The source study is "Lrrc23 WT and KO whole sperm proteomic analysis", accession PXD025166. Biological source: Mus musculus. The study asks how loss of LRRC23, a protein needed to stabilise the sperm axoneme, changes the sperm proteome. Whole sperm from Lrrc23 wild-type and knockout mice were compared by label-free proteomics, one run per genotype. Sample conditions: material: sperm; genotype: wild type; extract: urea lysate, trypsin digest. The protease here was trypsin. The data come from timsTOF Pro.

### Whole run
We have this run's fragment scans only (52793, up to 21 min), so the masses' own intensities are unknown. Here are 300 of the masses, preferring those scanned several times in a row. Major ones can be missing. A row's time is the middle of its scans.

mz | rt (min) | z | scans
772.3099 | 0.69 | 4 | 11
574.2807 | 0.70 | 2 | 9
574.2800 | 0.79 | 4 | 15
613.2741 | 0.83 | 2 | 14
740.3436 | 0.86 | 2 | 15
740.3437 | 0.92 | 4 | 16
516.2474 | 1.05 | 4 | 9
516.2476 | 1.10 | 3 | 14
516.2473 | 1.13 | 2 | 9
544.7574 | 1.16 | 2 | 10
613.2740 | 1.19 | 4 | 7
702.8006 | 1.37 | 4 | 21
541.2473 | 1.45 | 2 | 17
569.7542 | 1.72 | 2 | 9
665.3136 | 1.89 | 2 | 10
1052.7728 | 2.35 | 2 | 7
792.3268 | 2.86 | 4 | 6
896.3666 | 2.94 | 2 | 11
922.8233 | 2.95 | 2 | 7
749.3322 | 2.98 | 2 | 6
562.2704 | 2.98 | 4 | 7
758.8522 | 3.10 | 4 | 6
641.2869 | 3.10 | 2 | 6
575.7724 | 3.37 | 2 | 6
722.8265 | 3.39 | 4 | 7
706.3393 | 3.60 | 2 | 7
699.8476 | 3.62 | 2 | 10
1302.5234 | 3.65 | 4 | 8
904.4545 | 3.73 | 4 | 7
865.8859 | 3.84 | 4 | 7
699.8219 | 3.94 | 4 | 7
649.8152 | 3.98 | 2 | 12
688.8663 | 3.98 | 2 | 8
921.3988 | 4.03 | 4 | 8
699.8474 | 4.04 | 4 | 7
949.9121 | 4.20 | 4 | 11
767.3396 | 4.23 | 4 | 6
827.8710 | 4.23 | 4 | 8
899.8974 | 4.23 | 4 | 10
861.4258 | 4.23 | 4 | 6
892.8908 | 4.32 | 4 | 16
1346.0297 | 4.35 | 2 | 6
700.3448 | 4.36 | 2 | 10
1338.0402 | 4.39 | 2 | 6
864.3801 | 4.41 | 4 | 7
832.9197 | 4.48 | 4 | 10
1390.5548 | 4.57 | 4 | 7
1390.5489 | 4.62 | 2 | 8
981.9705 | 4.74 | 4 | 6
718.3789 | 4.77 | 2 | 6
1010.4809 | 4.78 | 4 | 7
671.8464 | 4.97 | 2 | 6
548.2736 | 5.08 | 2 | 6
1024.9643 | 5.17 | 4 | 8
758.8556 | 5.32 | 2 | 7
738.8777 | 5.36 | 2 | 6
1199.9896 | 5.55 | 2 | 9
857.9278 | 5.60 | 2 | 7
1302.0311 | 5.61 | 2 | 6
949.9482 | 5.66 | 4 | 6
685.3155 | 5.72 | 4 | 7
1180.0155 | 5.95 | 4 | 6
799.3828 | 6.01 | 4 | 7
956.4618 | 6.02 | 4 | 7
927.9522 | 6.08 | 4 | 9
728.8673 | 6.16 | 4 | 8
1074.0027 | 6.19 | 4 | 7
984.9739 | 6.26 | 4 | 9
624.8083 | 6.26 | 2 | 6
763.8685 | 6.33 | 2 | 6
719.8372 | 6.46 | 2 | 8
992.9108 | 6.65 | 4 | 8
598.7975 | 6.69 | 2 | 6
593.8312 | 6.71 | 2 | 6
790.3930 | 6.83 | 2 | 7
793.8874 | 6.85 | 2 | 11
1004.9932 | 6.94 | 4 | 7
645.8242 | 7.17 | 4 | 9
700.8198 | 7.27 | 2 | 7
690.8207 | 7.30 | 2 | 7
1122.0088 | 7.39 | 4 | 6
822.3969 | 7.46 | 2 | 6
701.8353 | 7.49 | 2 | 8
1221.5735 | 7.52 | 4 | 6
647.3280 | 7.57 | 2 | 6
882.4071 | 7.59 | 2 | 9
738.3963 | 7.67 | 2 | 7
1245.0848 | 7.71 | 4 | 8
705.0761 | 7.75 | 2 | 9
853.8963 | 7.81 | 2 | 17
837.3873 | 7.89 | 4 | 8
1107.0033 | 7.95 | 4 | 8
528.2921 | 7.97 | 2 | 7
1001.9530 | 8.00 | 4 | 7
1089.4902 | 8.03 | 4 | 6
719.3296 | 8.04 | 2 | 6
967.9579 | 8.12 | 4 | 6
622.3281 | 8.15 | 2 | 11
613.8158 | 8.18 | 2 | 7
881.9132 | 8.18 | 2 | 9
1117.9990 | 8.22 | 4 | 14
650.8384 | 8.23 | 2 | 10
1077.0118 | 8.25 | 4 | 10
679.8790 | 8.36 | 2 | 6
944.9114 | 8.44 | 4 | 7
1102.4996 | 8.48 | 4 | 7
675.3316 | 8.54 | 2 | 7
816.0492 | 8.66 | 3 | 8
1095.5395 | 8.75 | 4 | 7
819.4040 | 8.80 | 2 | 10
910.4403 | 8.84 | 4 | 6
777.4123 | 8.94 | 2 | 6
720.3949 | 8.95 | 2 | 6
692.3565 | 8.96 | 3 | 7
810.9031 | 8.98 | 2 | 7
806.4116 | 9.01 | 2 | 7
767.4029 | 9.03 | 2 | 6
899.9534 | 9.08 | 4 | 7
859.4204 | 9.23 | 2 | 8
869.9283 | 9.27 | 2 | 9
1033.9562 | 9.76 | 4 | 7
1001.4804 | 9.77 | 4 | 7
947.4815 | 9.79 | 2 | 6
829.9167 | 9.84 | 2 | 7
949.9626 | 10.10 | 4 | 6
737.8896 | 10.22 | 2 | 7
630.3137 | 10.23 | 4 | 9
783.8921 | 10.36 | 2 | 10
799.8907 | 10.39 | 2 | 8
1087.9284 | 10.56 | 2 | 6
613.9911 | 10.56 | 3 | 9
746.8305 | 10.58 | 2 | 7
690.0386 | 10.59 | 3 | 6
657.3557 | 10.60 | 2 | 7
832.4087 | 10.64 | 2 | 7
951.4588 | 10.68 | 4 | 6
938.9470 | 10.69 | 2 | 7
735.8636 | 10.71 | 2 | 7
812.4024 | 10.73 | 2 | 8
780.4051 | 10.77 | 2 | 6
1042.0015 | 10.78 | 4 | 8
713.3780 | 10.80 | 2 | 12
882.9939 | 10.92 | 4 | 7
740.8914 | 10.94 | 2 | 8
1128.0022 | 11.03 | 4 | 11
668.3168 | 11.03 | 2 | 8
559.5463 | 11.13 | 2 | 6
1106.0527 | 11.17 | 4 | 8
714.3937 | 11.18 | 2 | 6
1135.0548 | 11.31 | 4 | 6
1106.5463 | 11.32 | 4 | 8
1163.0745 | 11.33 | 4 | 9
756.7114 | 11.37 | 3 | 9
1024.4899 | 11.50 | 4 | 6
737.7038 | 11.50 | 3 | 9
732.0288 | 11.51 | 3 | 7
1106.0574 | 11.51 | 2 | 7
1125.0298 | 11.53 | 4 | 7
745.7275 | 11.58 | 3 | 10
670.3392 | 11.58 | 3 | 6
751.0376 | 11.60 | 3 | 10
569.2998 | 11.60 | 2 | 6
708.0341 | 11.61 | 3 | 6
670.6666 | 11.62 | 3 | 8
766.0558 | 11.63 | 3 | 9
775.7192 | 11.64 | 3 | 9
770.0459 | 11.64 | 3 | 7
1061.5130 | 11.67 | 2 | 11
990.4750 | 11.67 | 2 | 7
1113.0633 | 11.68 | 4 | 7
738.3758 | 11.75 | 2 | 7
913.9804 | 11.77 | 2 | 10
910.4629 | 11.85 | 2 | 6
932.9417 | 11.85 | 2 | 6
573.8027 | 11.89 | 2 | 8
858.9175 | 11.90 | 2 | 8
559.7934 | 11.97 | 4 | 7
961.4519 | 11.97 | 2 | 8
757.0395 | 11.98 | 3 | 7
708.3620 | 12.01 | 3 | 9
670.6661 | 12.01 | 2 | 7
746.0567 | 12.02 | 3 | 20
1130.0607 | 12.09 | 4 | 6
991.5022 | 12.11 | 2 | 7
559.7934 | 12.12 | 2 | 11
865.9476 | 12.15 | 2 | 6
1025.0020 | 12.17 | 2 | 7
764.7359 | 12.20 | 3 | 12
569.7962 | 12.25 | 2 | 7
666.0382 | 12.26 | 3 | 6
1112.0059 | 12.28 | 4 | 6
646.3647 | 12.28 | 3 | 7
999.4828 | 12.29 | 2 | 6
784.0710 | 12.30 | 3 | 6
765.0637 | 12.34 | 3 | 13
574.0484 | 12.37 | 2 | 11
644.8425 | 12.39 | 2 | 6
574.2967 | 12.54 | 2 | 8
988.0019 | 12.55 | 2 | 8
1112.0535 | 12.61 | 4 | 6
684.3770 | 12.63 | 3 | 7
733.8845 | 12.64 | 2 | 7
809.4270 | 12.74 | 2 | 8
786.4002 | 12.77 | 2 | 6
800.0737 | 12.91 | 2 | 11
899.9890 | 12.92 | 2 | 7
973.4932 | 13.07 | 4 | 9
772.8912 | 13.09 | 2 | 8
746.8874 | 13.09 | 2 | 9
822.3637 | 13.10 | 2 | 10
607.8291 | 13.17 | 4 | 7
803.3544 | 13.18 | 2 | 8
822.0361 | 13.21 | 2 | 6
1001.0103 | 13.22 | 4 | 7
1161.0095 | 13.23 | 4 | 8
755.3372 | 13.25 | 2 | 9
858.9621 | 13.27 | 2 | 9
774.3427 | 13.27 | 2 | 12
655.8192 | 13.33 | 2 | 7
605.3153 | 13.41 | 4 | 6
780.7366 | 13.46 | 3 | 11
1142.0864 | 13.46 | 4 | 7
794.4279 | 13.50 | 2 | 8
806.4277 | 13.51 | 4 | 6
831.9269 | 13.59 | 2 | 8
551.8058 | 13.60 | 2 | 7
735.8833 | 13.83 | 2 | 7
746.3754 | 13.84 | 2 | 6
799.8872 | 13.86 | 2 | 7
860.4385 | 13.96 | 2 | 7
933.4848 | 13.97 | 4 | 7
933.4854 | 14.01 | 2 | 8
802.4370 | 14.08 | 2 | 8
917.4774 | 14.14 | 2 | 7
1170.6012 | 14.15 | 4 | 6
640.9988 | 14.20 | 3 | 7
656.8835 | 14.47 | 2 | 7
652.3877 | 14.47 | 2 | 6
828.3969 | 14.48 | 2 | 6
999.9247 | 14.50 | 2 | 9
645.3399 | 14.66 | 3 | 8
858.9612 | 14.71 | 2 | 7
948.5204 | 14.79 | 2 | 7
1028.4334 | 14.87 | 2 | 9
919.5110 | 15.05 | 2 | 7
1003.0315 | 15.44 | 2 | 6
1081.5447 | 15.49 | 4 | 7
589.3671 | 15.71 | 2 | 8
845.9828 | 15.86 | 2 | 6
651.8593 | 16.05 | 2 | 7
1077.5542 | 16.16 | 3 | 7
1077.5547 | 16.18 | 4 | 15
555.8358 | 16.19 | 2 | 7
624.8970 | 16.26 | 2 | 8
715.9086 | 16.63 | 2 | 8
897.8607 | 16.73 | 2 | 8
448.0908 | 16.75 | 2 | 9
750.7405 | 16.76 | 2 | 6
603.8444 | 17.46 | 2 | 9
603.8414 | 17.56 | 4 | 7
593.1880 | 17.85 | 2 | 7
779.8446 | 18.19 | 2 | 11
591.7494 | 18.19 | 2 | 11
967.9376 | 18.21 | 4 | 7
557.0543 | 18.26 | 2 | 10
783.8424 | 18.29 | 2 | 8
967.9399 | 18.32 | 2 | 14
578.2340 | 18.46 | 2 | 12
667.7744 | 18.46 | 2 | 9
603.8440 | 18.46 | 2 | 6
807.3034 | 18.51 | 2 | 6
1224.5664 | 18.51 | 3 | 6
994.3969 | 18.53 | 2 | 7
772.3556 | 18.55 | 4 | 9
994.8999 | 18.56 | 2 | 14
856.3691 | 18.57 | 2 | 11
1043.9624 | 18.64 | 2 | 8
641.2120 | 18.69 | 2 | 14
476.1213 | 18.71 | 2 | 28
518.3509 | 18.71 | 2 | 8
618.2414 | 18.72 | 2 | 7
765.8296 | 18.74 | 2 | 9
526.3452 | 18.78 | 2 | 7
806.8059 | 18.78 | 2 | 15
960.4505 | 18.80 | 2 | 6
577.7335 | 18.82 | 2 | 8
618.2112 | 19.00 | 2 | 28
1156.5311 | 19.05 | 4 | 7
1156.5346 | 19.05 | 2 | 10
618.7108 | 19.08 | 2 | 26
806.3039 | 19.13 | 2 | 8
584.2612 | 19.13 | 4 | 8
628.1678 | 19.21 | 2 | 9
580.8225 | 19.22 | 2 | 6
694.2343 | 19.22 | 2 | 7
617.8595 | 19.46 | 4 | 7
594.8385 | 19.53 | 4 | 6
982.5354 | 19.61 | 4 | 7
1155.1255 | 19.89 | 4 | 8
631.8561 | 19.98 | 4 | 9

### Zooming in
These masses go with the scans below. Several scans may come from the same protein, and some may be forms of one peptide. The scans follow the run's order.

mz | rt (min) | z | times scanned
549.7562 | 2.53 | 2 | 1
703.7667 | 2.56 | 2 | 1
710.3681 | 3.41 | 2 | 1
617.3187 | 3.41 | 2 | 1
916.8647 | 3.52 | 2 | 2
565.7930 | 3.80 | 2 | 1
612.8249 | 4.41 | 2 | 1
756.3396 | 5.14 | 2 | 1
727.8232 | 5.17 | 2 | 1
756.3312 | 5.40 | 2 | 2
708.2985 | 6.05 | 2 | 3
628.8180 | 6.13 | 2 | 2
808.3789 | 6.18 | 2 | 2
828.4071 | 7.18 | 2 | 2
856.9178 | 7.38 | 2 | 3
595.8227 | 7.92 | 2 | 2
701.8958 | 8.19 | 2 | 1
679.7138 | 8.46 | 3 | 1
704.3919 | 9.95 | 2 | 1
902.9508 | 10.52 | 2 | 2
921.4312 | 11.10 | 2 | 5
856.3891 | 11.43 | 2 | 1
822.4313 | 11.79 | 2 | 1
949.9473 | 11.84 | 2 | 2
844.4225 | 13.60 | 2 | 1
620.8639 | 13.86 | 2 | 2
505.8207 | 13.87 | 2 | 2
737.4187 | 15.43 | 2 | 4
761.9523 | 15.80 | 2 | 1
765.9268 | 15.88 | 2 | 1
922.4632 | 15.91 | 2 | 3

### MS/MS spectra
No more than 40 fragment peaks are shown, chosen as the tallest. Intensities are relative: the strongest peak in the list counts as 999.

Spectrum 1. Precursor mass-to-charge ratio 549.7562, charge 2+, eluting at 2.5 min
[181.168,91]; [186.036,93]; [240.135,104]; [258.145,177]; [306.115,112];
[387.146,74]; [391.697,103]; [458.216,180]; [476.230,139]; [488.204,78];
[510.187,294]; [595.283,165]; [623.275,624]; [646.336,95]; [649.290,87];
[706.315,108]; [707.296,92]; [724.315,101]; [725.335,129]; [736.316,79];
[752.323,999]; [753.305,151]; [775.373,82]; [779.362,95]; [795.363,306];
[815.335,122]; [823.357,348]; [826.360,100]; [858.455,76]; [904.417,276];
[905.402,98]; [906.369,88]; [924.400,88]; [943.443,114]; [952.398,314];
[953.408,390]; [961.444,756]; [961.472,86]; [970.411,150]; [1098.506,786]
Fragment annotation: 476.230 [y4]; 646.336 [y6]; 775.373 [y7]; 904.417 [y8]; 961.444 [y9]; 510.187 [b5]; 623.275 [b6]; 752.323 [b7]; 823.357 [b8]; 952.398 [b9]; 258.145 [y2-18]; 458.216 [y4-18]; 943.443 [y9-18]; 306.115 [b3-18]; 595.283 [a6]; 795.363 [a8]; 924.400 [a9]; 1098.506 [precursor]
Sequence: HGEEGIEAEK (very strong)

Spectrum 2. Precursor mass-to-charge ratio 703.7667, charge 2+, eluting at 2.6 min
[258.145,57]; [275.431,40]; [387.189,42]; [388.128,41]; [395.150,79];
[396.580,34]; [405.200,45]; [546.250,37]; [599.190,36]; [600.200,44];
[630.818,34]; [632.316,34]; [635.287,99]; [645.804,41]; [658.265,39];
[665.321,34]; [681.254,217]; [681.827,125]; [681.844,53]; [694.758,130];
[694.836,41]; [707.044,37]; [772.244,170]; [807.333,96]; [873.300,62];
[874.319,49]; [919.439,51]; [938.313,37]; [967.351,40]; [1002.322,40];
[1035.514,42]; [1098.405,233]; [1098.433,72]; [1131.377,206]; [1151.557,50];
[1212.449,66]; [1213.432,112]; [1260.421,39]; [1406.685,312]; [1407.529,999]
Fragment annotation: 405.200 [y3]; 635.287 [y5]; 807.333 [y7]; 967.351 [y8]; 1098.405 [y9]; 1212.449 [y10]; 600.200 [b4]; 772.244 [b6]; 873.300 [b7]; 1131.377 [b9]; 1260.421 [b10]; 258.145 [y2-18]; 387.189 [y3-18]; 694.758 [precursor-18^2]
Sequence: [Carbamidomethyl]-HNMC[Carbamidomethyl]GDTEEEK (weak); alternatively H[Carbamidomethyl]NMC[Carbamidomethyl]GDTEEEK (very weak)

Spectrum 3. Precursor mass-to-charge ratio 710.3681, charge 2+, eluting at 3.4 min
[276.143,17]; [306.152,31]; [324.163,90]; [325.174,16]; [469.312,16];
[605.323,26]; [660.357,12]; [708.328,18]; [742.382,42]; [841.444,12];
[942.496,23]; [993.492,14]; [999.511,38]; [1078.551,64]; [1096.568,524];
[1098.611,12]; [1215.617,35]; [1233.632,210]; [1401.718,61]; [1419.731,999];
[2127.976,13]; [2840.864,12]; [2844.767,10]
Fragment annotation: 605.323 [y5]; 742.382 [y6]; 841.444 [y7]; 942.496 [y8]; 999.511 [y9]; 1096.568 [y10]; 1233.632 [y11]; 324.163 [b3]; 1078.551 [y10-18]; 1215.617 [y11-18]; 306.152 [b3-18]; 660.357 [b7-18]; 1419.731 [precursor]
Sequence: SVHPGTVHSELTR (very strong)

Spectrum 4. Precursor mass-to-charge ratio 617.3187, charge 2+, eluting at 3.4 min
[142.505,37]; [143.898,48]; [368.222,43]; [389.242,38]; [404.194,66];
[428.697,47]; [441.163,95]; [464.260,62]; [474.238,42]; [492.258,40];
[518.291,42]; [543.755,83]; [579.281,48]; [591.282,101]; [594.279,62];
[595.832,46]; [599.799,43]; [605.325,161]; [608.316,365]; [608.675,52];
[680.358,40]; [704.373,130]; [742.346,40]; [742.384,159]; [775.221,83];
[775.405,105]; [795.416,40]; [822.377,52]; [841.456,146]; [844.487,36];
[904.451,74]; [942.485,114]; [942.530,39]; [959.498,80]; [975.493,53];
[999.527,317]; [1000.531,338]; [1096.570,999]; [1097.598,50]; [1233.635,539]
Compared with scan 3, this peptide measures about 186.10 Da lighter. Recurring here: that scan's y5, y6, y7, y8, y9 and y10.
Fragment annotation: 518.291 [y4]; 605.325 [y5]; 742.384 [y6]; 841.456 [y7]; 942.485 [y8]; 999.527 [y9]; 1096.570 [y10]; 492.258 [b5]; 474.238 [b5-18]; 464.260 [a5]; 608.316 [precursor-18^2]; 1233.635 [precursor]; 1000.531 [y9 13C]
Sequence: HPGTVHSELTR (very strong)

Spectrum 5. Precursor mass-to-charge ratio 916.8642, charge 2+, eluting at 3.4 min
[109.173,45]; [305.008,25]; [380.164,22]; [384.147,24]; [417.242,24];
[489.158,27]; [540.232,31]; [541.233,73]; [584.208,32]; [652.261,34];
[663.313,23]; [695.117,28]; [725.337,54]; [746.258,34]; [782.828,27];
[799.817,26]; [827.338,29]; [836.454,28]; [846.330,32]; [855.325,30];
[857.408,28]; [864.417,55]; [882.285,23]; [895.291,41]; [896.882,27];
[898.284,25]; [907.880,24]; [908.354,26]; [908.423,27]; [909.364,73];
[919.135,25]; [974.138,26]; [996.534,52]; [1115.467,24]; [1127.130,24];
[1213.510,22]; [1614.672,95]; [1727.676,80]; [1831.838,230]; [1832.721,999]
Fragment annotation: 540.232 [y5]; 1213.510 [y11]; 1614.672 [y15]; 782.828 [b15^2]; 1727.676 [b16]; 908.423 [y9-18]; 855.325 [b16-18^2]; 907.880 [precursor-18^2]; 908.354 [precursor-17^2]
Sequence: SMGSQED[Carbamidomethyl]DSGNKPSSYS (very weak); alternatively SMGSQEDD[Carbamidomethyl]SGNKPSSYS (very weak)

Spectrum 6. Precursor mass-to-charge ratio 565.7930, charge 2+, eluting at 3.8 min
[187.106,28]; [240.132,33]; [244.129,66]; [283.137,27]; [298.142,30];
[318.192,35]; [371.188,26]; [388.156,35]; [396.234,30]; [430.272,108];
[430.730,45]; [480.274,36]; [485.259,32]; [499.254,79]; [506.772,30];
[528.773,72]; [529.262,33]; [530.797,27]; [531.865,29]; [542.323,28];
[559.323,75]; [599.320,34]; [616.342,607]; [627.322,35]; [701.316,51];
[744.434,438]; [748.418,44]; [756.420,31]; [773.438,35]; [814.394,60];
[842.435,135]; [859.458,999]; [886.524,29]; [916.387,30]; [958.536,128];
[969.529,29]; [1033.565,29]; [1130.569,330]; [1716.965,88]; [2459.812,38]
Fragment annotation: 430.272 [y4]; 559.323 [y5]; 616.342 [y6]; 744.434 [y7]; 859.458 [y8]; 958.536 [y9]; 701.316 [b6]; 814.394 [b7]; 599.320 [y6-17]; 842.435 [y8-17]; 244.129 [a2]
Sequence: [Carbamidomethyl]-DVDKGELAAR (moderate); alternatively D[Carbamidomethyl]VDKGELAAR (very weak)

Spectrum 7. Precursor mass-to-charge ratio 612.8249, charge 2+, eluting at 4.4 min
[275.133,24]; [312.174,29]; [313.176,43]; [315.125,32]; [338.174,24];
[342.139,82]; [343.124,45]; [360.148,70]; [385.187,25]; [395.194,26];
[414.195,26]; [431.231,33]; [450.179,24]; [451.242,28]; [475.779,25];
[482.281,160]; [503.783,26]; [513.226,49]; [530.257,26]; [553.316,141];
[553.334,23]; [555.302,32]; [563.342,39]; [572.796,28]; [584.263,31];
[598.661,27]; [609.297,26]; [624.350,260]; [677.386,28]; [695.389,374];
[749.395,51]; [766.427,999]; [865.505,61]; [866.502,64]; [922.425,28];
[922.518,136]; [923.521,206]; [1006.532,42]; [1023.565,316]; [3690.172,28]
Fragment annotation: 312.174 [y2]; 482.281 [y4]; 553.316 [y5]; 624.350 [y6]; 695.389 [y7]; 766.427 [y8]; 865.505 [y9]; 922.518 [y10]; 1023.565 [y11]; 360.148 [b4]; 530.257 [b6]; 749.395 [y8-17]; 1006.532 [y11-17]; 342.139 [b4-18]; 275.133 [a3]; 866.502 [y9 13C]
Sequence: [Carbamidomethyl]-GSTGVAAAAGLHR (weak)

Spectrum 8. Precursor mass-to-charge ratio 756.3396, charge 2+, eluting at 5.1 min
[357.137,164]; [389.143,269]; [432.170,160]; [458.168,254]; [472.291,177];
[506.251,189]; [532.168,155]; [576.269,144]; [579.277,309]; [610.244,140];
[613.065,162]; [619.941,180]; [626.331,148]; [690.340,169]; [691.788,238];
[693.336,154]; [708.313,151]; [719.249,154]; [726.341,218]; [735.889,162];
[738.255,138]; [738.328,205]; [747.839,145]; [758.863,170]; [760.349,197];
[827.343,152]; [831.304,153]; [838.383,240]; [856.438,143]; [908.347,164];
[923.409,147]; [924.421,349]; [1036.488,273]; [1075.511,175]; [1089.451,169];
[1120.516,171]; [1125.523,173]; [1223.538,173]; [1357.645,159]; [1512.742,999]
Fragment annotation: 923.409 [y9]; 1036.488 [y10]; 389.143 [b3]; 458.168 [b4-18]
Sequence: C[Carbamidomethyl]DLSLSGGE[Carbamidomethyl]SSSQK (very weak)

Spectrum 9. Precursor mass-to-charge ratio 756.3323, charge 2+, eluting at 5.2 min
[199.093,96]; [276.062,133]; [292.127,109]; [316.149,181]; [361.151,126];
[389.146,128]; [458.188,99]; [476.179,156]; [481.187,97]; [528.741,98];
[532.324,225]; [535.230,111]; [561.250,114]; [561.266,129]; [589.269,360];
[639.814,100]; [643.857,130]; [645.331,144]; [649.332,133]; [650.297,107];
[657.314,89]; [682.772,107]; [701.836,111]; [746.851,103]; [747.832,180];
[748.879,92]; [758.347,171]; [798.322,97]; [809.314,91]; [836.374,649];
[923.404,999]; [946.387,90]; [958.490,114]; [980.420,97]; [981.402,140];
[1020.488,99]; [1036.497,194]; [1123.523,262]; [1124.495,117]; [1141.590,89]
Fragment annotation: 836.374 [y8]; 923.404 [y9]; 1036.497 [y10]; 1123.523 [y11]; 276.062 [b2]; 389.146 [b3]; 476.179 [b4]; 589.269 [b5]; 361.151 [a3]; 561.266 [a5]; 747.832 [precursor-17^2]; 316.149 [DLS internal]
Sequence: C[Carbamidomethyl]DLSLSGGE[Carbamidomethyl]SSSQK (very weak)

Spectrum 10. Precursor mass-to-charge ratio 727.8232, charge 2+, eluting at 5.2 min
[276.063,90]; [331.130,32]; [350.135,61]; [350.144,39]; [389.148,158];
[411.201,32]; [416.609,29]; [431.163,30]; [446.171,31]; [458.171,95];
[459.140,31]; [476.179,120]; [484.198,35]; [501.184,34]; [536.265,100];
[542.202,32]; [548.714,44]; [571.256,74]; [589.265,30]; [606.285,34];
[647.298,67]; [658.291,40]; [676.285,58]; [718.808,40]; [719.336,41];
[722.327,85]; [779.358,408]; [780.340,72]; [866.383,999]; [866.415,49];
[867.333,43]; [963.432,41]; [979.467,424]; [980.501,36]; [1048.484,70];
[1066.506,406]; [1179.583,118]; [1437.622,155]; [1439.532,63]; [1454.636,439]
Fragment annotation: 536.265 [y5]; 722.327 [y7]; 779.358 [y8]; 866.383 [y9]; 979.467 [y10]; 1066.506 [y11]; 1179.583 [y12]; 276.063 [b2]; 389.148 [b3]; 476.179 [b4]; 589.265 [b5]; 676.285 [b6]; 647.298 [y6-18]; 1048.484 [y11-18]; 458.171 [b4-18]; 571.256 [b5-18]; 658.291 [b6-18]; 718.808 [precursor-18^2]; 1454.636 [precursor]
Sequence: C[Carbamidomethyl]DLSLSGGESSSQK (very strong)

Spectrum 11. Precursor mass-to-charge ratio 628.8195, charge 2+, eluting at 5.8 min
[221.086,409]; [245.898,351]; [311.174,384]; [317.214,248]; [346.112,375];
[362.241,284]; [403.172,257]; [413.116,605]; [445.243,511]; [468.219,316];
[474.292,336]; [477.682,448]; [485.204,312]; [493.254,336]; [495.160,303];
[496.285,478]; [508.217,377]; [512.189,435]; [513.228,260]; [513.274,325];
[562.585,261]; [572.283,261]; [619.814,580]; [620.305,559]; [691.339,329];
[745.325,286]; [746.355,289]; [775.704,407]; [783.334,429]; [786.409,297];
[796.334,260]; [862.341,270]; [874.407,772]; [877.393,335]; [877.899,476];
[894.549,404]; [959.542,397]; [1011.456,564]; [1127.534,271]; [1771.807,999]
Fragment annotation: 474.292 [y4]; 959.542 [y9]; 413.116 [b3]; 512.189 [b4]; 783.334 [b7]; 1011.456 [b9]; 619.814 [precursor-18^2]; 620.305 [precursor-17^2]
Sequence: C[Carbamidomethyl]HDVTAVVEVK (very strong)

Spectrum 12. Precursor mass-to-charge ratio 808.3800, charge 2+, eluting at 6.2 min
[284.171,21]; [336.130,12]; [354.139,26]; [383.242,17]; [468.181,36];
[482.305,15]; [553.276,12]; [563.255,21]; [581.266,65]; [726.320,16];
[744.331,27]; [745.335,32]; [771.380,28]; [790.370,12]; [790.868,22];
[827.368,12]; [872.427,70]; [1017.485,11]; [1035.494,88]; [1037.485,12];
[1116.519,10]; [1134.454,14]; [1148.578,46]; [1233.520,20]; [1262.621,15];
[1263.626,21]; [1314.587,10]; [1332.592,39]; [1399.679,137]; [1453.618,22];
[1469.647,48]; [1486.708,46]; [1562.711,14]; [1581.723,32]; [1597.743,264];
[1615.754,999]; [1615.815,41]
Fragment annotation: 284.171 [y2]; 383.242 [y3]; 482.305 [y4]; 771.380 [y6]; 872.427 [y7]; 1035.494 [y8]; 1148.578 [y9]; 1262.621 [y10]; 1399.679 [y11]; 1486.708 [y12]; 354.139 [b3]; 468.181 [b4]; 581.266 [b5]; 744.331 [b6]; 1134.454 [b9]; 1233.520 [b10]; 1332.592 [b11]; 1469.647 [b12]; 1017.485 [y8-18]; 336.130 [b3-18]; 563.255 [b5-18]; 726.320 [b6-18]; 827.368 [b7-18]; 1314.587 [b11-18]; 553.276 [a5]; 1615.754 [precursor]; 1263.626 [y10 13C]
Sequence: ESHNLYTC[Carbamidomethyl]EVVHK (very strong)

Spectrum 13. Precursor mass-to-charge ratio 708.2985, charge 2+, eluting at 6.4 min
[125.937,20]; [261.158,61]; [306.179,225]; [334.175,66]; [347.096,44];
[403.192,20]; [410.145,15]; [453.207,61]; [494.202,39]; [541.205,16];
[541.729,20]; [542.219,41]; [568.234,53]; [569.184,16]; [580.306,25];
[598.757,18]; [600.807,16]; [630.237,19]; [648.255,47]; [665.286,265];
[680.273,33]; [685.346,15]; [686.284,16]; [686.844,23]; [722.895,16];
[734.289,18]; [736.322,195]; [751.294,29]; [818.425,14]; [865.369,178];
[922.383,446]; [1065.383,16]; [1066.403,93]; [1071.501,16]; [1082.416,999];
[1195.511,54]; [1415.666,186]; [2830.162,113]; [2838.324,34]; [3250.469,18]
Fragment annotation: 453.207 [y3]; 568.234 [y4]; 665.286 [y5]; 736.322 [y6]; 865.369 [y7]; 922.383 [y8]; 1082.416 [y9]; 1195.511 [y10]; 334.175 [b2]; 494.202 [b3]; 680.273 [b5]; 751.294 [b6]; 648.255 [y5-17]; 1065.383 [y9-17]; 306.179 [a2]
Sequence: [Carbamidomethyl]-YIC[Carbamidomethyl]GEAPDYDR (strong)

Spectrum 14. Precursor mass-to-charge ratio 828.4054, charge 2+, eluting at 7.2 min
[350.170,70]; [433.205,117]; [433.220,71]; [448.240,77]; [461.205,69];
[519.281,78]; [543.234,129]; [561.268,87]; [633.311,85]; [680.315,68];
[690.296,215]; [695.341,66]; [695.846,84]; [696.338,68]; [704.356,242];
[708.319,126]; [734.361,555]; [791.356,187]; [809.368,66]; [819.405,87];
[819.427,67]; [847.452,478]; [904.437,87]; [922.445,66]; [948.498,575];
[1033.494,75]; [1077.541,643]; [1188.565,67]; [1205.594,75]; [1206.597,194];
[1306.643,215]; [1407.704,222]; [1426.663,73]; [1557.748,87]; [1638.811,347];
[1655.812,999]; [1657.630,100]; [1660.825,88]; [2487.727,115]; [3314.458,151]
Fragment annotation: 448.240 [y4]; 519.281 [y5]; 633.311 [y6]; 734.361 [y7]; 847.452 [y8]; 948.498 [y9]; 1077.541 [y10]; 1205.594 [y11]; 1306.643 [y12]; 1407.704 [y13]; 704.356 [y13^2]; 350.170 [b3]; 708.319 [b6]; 809.368 [b7]; 922.445 [b8]; 1188.565 [y11-17]; 695.341 [y13-18^2]; 695.846 [y13-17^2]; 433.205 [b4-18]; 561.268 [b5-18]; 690.296 [b6-18]; 791.356 [b7-18]; 904.437 [b8-18]; 819.405 [precursor-18^2]; 1655.812 [precursor]
Sequence: TFTTQETITNAETAK (very strong)

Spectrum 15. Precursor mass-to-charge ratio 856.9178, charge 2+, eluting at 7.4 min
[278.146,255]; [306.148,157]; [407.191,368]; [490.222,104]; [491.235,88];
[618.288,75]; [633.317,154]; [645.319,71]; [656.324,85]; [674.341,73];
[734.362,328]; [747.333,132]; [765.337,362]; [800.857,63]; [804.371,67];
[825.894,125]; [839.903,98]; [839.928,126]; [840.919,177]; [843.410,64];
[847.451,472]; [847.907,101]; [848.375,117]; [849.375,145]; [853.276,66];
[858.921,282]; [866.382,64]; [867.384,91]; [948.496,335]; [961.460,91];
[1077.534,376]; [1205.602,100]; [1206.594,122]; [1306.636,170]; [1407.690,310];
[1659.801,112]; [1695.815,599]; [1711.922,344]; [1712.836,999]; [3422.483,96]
Relative to scan 14, the neutral mass is about 57.02 Da heavier. Recurring here: scan 14's y6, y7, y8, y9, y10, y11, y12 and y13. Shifted by that mass: scan 14's b3 to 407.191, b6 to 765.337, b7 to 866.382.
Fragment annotation: 633.317 [y6]; 734.362 [y7]; 847.451 [y8]; 948.496 [y9]; 1077.534 [y10]; 1205.602 [y11]; 1306.636 [y12]; 1407.690 [y13]; 306.148 [b2]; 407.191 [b3]; 765.337 [b6]; 866.382 [b7]; 645.319 [y12-17^2]; 490.222 [b4-18]; 618.288 [b5-18]; 747.333 [b6-18]; 848.375 [b7-18]; 849.375 [b7-17]; 961.460 [b8-18]; 278.146 [a2]; 847.907 [precursor-18^2]; 1712.836 [precursor]
Sequence: [Carbamidomethyl]-TFTTQETITNAETAK (moderate)

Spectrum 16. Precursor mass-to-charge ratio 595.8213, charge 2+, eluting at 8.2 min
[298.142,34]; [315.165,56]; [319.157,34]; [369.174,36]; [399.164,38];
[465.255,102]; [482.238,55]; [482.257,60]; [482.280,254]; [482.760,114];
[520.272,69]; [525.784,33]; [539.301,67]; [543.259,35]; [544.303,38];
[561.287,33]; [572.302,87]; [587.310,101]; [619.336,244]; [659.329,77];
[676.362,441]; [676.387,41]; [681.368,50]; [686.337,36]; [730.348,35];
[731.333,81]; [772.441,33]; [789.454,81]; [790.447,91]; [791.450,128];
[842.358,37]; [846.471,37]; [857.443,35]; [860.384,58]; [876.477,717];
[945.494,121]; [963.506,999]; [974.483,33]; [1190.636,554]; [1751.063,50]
Fragment annotation: 482.280 [y4]; 619.336 [y5]; 676.362 [y6]; 789.454 [y7]; 876.477 [y8]; 963.506 [y9]; 482.257 [y9^2]; 315.165 [b3]; 572.302 [b6]; 465.255 [y4-17]; 659.329 [y6-17]; 945.494 [y9-18]; 298.142 [b3-17]; 544.303 [a6]; 587.310 [precursor-17^2]; 1190.636 [precursor]
Sequence: NLSSLGHHLGR (very strong)

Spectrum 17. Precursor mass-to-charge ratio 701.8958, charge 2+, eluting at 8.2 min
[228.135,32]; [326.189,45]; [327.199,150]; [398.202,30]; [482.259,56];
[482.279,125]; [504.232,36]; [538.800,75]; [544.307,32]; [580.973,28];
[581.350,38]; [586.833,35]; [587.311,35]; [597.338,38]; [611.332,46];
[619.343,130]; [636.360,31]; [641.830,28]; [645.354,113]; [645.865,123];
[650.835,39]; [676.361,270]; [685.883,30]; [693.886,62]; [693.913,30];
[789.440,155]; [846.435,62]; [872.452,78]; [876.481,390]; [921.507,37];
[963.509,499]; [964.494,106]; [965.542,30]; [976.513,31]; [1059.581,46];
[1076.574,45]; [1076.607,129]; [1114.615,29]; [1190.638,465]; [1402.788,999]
Compared with scan 16, the neutral mass is about 212.15 Da heavier. Shared peaks include that scan's y4, y5, y6, y7, y8, y9 and y9^2.
Fragment annotation: 482.279 [y4]; 619.343 [y5]; 676.361 [y6]; 789.440 [y7]; 876.481 [y8]; 963.509 [y9]; 482.259 [y9^2]; 1076.607 [y10]; 538.800 [y10^2]; 1190.638 [y11]; 645.354 [y12^2]; 327.199 [b3]; 921.507 [b9]; 1059.581 [y10-17]; 587.311 [y11-17^2]; 636.360 [y12-18^2]; 1402.788 [precursor]; 228.135 [NL internal]
Sequence: IVNLSSLGHHLGR (very strong)

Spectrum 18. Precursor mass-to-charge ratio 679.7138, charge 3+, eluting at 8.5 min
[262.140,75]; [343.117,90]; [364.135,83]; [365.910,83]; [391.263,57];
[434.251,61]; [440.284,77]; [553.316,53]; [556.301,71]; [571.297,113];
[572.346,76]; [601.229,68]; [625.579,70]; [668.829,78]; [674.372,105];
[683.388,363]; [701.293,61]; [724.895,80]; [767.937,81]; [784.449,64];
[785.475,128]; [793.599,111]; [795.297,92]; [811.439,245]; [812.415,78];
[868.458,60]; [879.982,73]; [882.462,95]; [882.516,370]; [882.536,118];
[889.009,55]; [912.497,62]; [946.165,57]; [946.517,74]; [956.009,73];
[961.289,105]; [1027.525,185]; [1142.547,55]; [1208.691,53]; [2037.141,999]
Fragment annotation: 262.140 [y2]; 785.475 [y7]; 882.536 [y8]; 683.388 [b5]; 912.497 [b7]; 1027.525 [b8]; 1208.691 [y11-18]; 674.372 [b11-18^2]; 724.895 [b12-18^2]; 2037.141 [precursor]
Sequence: [Carbamidomethyl]-LRNELQTDKPITPLVDK (very weak)

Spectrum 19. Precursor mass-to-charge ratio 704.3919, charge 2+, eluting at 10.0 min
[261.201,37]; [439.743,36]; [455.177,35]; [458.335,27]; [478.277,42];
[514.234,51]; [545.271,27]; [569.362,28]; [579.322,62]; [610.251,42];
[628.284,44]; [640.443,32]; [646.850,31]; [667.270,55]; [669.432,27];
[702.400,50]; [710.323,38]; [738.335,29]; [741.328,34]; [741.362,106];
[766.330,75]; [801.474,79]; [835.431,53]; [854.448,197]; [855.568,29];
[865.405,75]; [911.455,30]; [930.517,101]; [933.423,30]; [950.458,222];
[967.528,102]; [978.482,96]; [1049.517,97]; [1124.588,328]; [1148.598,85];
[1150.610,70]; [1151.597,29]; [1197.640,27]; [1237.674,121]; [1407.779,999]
Fragment annotation: 458.335 [y4]; 702.400 [y6]; 801.474 [y7]; 930.517 [y8]; 1124.588 [y10]; 1237.674 [y11]; 478.277 [b4]; 835.431 [b7]; 950.458 [b8]; 1049.517 [b9]; 1148.598 [b10]; 1407.779 [precursor]
Sequence: [Carbamidomethyl]-LLGHEVEDVVIK (strong)

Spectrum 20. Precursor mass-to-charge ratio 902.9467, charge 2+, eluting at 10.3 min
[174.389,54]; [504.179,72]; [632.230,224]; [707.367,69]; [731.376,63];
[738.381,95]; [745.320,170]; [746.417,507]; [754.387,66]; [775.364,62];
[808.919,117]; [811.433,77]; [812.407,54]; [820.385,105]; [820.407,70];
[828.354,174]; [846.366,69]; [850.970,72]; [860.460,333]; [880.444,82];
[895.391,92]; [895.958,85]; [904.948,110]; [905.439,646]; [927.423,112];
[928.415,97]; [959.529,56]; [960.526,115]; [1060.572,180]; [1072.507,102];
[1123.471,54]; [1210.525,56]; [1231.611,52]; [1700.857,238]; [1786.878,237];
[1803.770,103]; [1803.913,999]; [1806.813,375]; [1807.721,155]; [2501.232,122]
Fragment annotation: 746.417 [y6]; 860.460 [y7]; 959.529 [y8]; 1060.572 [y9]; 632.230 [b5]; 745.320 [b6]; 846.366 [b7]; 707.367 [y12-17^2]; 828.354 [b7-18]; 927.423 [b8-18]; 928.415 [b8-17]
Sequence: [Carbamidomethyl]-AMDQEITVNPQFVQK (very weak)

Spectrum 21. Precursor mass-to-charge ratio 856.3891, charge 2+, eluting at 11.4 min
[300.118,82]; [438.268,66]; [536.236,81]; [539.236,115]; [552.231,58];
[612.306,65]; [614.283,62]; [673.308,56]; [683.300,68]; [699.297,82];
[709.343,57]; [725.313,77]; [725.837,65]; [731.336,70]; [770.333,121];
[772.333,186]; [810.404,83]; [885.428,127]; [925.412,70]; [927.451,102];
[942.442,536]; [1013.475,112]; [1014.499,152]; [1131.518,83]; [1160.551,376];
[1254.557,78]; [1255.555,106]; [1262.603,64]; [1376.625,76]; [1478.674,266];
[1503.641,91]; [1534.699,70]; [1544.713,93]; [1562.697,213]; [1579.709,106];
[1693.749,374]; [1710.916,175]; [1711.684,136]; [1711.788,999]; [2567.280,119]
Fragment annotation: 612.306 [y5]; 772.333 [y6]; 885.428 [y7]; 942.442 [y8]; 1013.475 [y9]; 1160.551 [y10]; 1376.625 [y12]; 552.231 [b5]; 699.297 [b6]; 770.333 [b7]; 683.300 [b12^2]; 1478.674 [b13]; 1579.709 [b14]; 925.412 [y8-17]; 731.336 [b13-17^2]; 1562.697 [b14-17]; 539.236 [LC[Carbamidomethyl]HQ internal]
Sequence: YATDTFAGLC[Carbamidomethyl]HQLTN (very strong)

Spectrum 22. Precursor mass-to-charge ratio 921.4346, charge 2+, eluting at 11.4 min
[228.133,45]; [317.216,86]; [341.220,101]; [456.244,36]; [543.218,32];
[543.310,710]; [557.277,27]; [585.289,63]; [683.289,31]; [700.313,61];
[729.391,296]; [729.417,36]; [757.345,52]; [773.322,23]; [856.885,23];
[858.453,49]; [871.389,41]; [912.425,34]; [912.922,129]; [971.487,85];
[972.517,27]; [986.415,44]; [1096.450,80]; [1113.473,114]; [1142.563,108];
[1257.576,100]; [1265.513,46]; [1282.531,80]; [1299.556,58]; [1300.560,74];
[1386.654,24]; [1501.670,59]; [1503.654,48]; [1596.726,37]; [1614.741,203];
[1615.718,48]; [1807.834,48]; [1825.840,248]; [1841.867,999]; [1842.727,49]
Fragment annotation: 317.216 [y3]; 543.310 [y5]; 729.391 [y6]; 971.487 [y8]; 1142.563 [y10]; 1257.576 [y11]; 1386.654 [y12]; 1501.670 [y13]; 1614.741 [y14]; 228.133 [b2]; 341.220 [b3]; 456.244 [b4]; 585.289 [b5]; 700.313 [b6]; 757.345 [b7]; 871.389 [b8]; 1113.473 [b10]; 1299.556 [b11]; 1596.726 [y14-18]; 683.289 [b6-17]; 1096.450 [b10-17]; 1282.531 [b11-17]; 912.425 [precursor-18^2]; 912.922 [precursor-17^2]; 1841.867 [precursor]; 1300.560 [b11 13C]
Sequence: NLIDEDGNNQWPEGLK (very strong)

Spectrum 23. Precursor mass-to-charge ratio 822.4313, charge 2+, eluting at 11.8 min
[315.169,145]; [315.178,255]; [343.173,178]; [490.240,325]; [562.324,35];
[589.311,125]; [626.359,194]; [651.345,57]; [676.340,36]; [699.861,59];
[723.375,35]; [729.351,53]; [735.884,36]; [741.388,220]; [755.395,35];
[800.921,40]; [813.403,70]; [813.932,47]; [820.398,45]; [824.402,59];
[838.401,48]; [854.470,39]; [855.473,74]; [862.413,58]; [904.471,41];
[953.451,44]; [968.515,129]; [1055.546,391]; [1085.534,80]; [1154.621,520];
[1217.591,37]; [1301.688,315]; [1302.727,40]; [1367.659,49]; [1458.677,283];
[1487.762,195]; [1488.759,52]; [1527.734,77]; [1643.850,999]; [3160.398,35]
Fragment annotation: 626.359 [y6]; 741.388 [y7]; 854.470 [y8]; 968.515 [y9]; 1055.546 [y10]; 1154.621 [y11]; 1301.688 [y12]; 651.345 [y12^2]; 1487.762 [y13]; 343.173 [b2]; 490.240 [b3]; 589.311 [b4]; 676.340 [b5]; 723.375 [y7-18]; 735.884 [y13-17^2]; 315.178 [a2]; 1643.850 [precursor]; 1488.759 [y13 13C]
Sequence: [Carbamidomethyl]-VWFVSNIDGTHIAK (strong)

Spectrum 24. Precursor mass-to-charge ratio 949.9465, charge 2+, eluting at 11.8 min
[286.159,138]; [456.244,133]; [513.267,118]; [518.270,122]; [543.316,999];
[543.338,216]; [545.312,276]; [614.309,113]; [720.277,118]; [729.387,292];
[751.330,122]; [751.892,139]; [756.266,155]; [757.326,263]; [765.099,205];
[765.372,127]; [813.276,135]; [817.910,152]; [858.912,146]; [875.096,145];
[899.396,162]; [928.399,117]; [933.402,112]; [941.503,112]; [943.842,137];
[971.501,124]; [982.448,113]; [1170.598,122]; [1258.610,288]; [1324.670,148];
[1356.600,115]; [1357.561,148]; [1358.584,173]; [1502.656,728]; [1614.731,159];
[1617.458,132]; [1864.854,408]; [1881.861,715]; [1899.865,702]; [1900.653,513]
Fragment annotation: 543.316 [y5]; 729.387 [y6]; 971.501 [y8]; 751.330 [y13^2]; 1614.731 [y14]; 513.267 [b4]; 757.326 [b6]; 928.399 [b8]; 1356.600 [b11]
Sequence: [Carbamidomethyl]-NLIDEDGNNQWPEGLK (very weak)

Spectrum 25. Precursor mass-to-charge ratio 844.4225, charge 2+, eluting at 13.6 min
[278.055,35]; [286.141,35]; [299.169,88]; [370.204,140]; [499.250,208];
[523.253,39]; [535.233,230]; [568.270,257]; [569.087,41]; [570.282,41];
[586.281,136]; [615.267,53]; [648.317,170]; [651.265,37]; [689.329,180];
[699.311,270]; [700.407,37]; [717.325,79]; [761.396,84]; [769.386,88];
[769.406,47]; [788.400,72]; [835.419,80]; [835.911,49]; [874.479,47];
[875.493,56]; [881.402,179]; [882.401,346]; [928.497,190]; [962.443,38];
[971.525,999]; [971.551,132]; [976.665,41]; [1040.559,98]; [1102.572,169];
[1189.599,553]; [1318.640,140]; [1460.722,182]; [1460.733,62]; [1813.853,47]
Fragment annotation: 535.233 [y4]; 648.317 [y5]; 761.396 [y6]; 874.479 [y7]; 971.525 [y8]; 1102.572 [y9]; 1189.599 [y10]; 1318.640 [y11]; 1460.722 [y13]; 299.169 [b3]; 370.204 [b4]; 499.250 [b5]; 586.281 [b6]; 717.325 [b7]; 1040.559 [b10]; 568.270 [b6-18]; 699.311 [b7-18]; 689.329 [a7]; 835.419 [precursor-18^2]; 835.911 [precursor-17^2]
Sequence: [Carbamidomethyl]-VAAAESMPLLLEC[Carbamidomethyl]AR (moderate)

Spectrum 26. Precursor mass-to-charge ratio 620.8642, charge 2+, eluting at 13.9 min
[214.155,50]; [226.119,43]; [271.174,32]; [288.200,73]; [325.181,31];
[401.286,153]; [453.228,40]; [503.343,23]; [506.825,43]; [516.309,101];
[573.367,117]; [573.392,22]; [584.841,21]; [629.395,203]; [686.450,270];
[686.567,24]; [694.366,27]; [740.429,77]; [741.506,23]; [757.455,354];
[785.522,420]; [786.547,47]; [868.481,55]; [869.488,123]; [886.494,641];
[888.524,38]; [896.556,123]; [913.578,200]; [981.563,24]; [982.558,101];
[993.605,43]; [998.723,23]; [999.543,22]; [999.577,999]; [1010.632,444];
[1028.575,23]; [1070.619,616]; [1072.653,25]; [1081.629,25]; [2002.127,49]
Fragment annotation: 288.200 [y2]; 401.286 [y3]; 573.367 [y5]; 686.450 [y6]; 785.522 [y7]; 913.578 [y8]; 1010.632 [y9]; 271.174 [y2-17]; 896.556 [y8-17]; 993.605 [y9-17]
Sequence: TEPQVLATLLR (very strong)

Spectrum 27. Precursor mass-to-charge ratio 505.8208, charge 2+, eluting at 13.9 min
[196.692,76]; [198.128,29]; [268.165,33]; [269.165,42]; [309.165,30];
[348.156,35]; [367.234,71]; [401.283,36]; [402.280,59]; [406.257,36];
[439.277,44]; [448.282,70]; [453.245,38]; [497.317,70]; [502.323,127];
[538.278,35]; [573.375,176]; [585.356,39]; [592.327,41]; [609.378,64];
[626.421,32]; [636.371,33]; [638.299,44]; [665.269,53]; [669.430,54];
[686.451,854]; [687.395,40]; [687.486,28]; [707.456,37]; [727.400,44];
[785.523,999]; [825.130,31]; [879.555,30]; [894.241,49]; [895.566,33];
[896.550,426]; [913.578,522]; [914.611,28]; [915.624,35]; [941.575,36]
Relative to scan 26, the neutral mass is about 230.09 Da lighter. Recurring here: that scan's y3, y5, y6, y7 and y8.
Fragment annotation: 401.283 [y3]; 502.323 [y4]; 573.375 [y5]; 686.451 [y6]; 785.523 [y7]; 913.578 [y8]; 669.430 [y6-17]; 895.566 [y8-18]; 896.550 [y8-17]; 448.282 [y8-18^2]; 198.128 [a2]
Sequence: PQVLATLLR (very strong)

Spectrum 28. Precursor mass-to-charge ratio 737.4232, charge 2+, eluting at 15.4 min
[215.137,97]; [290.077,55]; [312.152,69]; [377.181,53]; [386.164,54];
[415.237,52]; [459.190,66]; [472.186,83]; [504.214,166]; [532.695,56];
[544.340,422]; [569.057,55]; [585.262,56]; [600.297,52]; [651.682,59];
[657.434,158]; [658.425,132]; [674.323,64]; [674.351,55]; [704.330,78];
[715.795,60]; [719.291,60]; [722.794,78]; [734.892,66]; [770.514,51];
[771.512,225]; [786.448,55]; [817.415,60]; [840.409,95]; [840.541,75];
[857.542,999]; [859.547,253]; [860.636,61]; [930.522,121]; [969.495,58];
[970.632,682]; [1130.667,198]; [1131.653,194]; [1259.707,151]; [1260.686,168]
Fragment annotation: 657.434 [y7]; 770.514 [y8]; 857.542 [y9]; 970.632 [y10]; 1130.667 [y11]; 1259.707 [y12]; 215.137 [b2]; 504.214 [b4]; 704.330 [b6]; 817.415 [b7]
Sequence: TIEC[Carbamidomethyl]ISLIGLAVGK (very strong)

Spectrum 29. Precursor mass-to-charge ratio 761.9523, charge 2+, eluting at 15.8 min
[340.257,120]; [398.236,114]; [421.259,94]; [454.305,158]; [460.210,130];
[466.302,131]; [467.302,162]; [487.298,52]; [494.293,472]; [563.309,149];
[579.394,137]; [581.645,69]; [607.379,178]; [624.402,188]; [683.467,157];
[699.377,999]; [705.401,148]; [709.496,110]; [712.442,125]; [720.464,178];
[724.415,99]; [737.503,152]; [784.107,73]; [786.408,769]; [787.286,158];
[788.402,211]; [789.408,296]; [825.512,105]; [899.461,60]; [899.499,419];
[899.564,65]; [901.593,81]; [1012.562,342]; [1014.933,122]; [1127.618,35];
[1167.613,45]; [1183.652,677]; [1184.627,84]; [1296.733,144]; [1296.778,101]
Fragment annotation: 487.298 [y4]; 699.377 [y6]; 786.408 [y7]; 899.499 [y8]; 1012.562 [y9]; 1183.652 [y11]; 1296.733 [y12]; 705.401 [y13^2]; 340.257 [b3]; 624.402 [b6]; 737.503 [b7]; 494.293 [b5-17]; 607.379 [b6-17]; 720.464 [b7-17]; 709.496 [a7]; 398.236 [LLGN internal]
Sequence: LLLGNLLSPDNVVR (very strong)

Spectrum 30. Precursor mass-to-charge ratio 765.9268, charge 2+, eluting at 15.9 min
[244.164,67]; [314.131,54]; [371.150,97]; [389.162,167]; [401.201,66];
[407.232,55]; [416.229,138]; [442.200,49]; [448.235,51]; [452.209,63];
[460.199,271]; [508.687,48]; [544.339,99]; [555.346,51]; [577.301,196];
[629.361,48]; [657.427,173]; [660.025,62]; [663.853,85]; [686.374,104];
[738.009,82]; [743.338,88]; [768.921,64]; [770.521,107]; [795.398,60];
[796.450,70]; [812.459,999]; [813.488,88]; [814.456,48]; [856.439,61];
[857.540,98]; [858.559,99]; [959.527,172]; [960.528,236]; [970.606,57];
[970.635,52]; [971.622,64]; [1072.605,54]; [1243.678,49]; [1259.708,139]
Relative to scan 28, the neutral mass is about 57.01 Da heavier. Shared peaks include that scan's y7, y8, y9, y10 and y12.
Fragment annotation: 544.339 [y6]; 657.427 [y7]; 770.521 [y8]; 857.540 [y9]; 970.635 [y10]; 1259.708 [y12]; 401.201 [b3]; 743.338 [b6-18]; 856.439 [b7-18]; 244.164 [a2]
Sequence: [Carbamidomethyl]-TIEC[Carbamidomethyl]ISLIGLAVGK (moderate)

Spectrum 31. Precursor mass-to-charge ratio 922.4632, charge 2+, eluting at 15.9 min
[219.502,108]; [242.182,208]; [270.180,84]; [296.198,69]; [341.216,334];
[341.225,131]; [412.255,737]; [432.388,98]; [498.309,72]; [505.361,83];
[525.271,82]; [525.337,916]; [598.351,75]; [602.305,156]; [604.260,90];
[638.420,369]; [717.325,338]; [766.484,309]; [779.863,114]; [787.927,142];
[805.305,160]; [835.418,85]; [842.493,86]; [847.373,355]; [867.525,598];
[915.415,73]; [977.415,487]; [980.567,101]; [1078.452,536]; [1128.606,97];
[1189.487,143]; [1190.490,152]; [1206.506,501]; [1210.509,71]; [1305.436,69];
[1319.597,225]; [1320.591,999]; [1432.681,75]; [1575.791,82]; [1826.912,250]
Fragment annotation: 602.305 [y5]; 717.325 [y6]; 977.415 [y8]; 1078.452 [y9]; 1206.506 [y10]; 1319.597 [y11]; 1432.681 [y12]; 270.180 [b2]; 341.216 [b3]; 412.255 [b4]; 525.337 [b5]; 638.420 [b6]; 766.484 [b7]; 867.525 [b8]; 1189.487 [y10-17]; 835.418 [y15-18^2]; 980.567 [b9-18]; 242.182 [a2]; 1190.490 [y10-17 13C]
Sequence: [Carbamidomethyl]-VIAALLQTMEDQGNQR (moderate)

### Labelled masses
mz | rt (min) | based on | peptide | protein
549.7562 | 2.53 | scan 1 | HGEEGIEAEK | Armt1
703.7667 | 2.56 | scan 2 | [Carbamidomethyl]-HNMC[Carbamidomethyl]GDTEEEK (site uncertain) | Gstm5
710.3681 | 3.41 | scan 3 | SVHPGTVHSELTR | Rdh11
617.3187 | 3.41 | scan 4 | HPGTVHSELTR | Rdh11
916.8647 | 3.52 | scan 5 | SMGSQED[Carbamidomethyl]DSGNKPSSYS (only a guess) | Cops3, if the peptide is right
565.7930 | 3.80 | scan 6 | [Carbamidomethyl]-DVDKGELAAR (site uncertain) | Rdh11
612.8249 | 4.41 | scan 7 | [Carbamidomethyl]-GSTGVAAAAGLHR (uncertain) | Naglu, if the peptide is right
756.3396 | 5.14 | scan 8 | C[Carbamidomethyl]DLSLSGGE[Carbamidomethyl]SSSQK (only a guess) | Armt1, if the peptide is right
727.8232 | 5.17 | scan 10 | C[Carbamidomethyl]DLSLSGGESSSQK | Armt1
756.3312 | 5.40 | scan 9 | C[Carbamidomethyl]DLSLSGGE[Carbamidomethyl]SSSQK (only a guess) | Armt1, if the peptide is right
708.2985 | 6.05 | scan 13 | [Carbamidomethyl]-YIC[Carbamidomethyl]GEAPDYDR | Gstm5
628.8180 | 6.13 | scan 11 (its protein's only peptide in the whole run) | C[Carbamidomethyl]HDVTAVVEVK | Frzb (rests on one peptide)
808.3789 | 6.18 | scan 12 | ESHNLYTC[Carbamidomethyl]EVVHK | -
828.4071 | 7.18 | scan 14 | TFTTQETITNAETAK | Gpi
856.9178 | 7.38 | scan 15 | [Carbamidomethyl]-TFTTQETITNAETAK (uncertain) | Gpi, if the peptide is right
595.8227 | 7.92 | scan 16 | NLSSLGHHLGR | Rdh11
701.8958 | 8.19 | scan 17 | IVNLSSLGHHLGR | Rdh11
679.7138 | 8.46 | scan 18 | [Carbamidomethyl]-LRNELQTDKPITPLVDK (only a guess) | Armt1, if the peptide is right
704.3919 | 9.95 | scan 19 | [Carbamidomethyl]-LLGHEVEDVVIK | Upf1
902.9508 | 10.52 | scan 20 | [Carbamidomethyl]-AMDQEITVNPQFVQK (only a guess) | Cops3, if the peptide is right
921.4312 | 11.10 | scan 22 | NLIDEDGNNQWPEGLK | Ipo5
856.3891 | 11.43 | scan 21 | YATDTFAGLC[Carbamidomethyl]HQLTN | Cops3
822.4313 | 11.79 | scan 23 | [Carbamidomethyl]-VWFVSNIDGTHIAK | Gpi
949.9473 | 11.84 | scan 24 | [Carbamidomethyl]-NLIDEDGNNQWPEGLK (only a guess) | Ipo5, if the peptide is right
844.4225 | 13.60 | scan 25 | [Carbamidomethyl]-VAAAESMPLLLEC[Carbamidomethyl]AR (uncertain) | Ipo5, if the peptide is right
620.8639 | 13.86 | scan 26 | TEPQVLATLLR | Ipo4
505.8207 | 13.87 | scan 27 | PQVLATLLR | Ipo4
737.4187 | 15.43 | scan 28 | TIEC[Carbamidomethyl]ISLIGLAVGK | Ipo5
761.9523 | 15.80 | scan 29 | LLLGNLLSPDNVVR | Ipo5
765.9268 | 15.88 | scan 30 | [Carbamidomethyl]-TIEC[Carbamidomethyl]ISLIGLAVGK (uncertain) | Ipo5, if the peptide is right
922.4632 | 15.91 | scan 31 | [Carbamidomethyl]-VIAALLQTMEDQGNQR (uncertain) | Ipo5, if the peptide is right

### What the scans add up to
- Scans 1 and 10: 2 peptides of Damage-control phosphatase ARMT1 (Armt1, A6H630). These scans cover residues 47-56 and 193-206 of its 439 residues. Scans 8, 9 and 18 may belong here too.
- Scans 2 and 13: 2 peptides of Glutathione S-transferase Mu 5 (Gstm5, P48774). These scans cover residues 36-46 and 87-97 of its 224 residues.
- Scans 3, 4, 6, 16 and 17: 5 peptides of Retinol dehydrogenase 11 (Rdh11, Q9QYF1). These scans cover residues 71-80, 169-181 and 226-238 of its 316 residues.
- Scans 14 and 23: 2 peptides of Glucose-6-phosphate isomerase (Gpi, P06745). These scans cover residues 181-194 and 212-226 of its 558 residues. Scan 15 may belong here too.
- Scans 22, 28 and 29: 3 peptides of Importin-5 (Ipo5, Q8BKC5). These scans cover residues 13-26, 119-134 and 557-570 of its 1097 residues. Scans 24, 25, 30 and 31 may belong here too.
- Scans 26 and 27: 2 peptides of Importin-4 (Ipo4, Q8VI75). These scans cover residues 978-988 of its 1082 residues.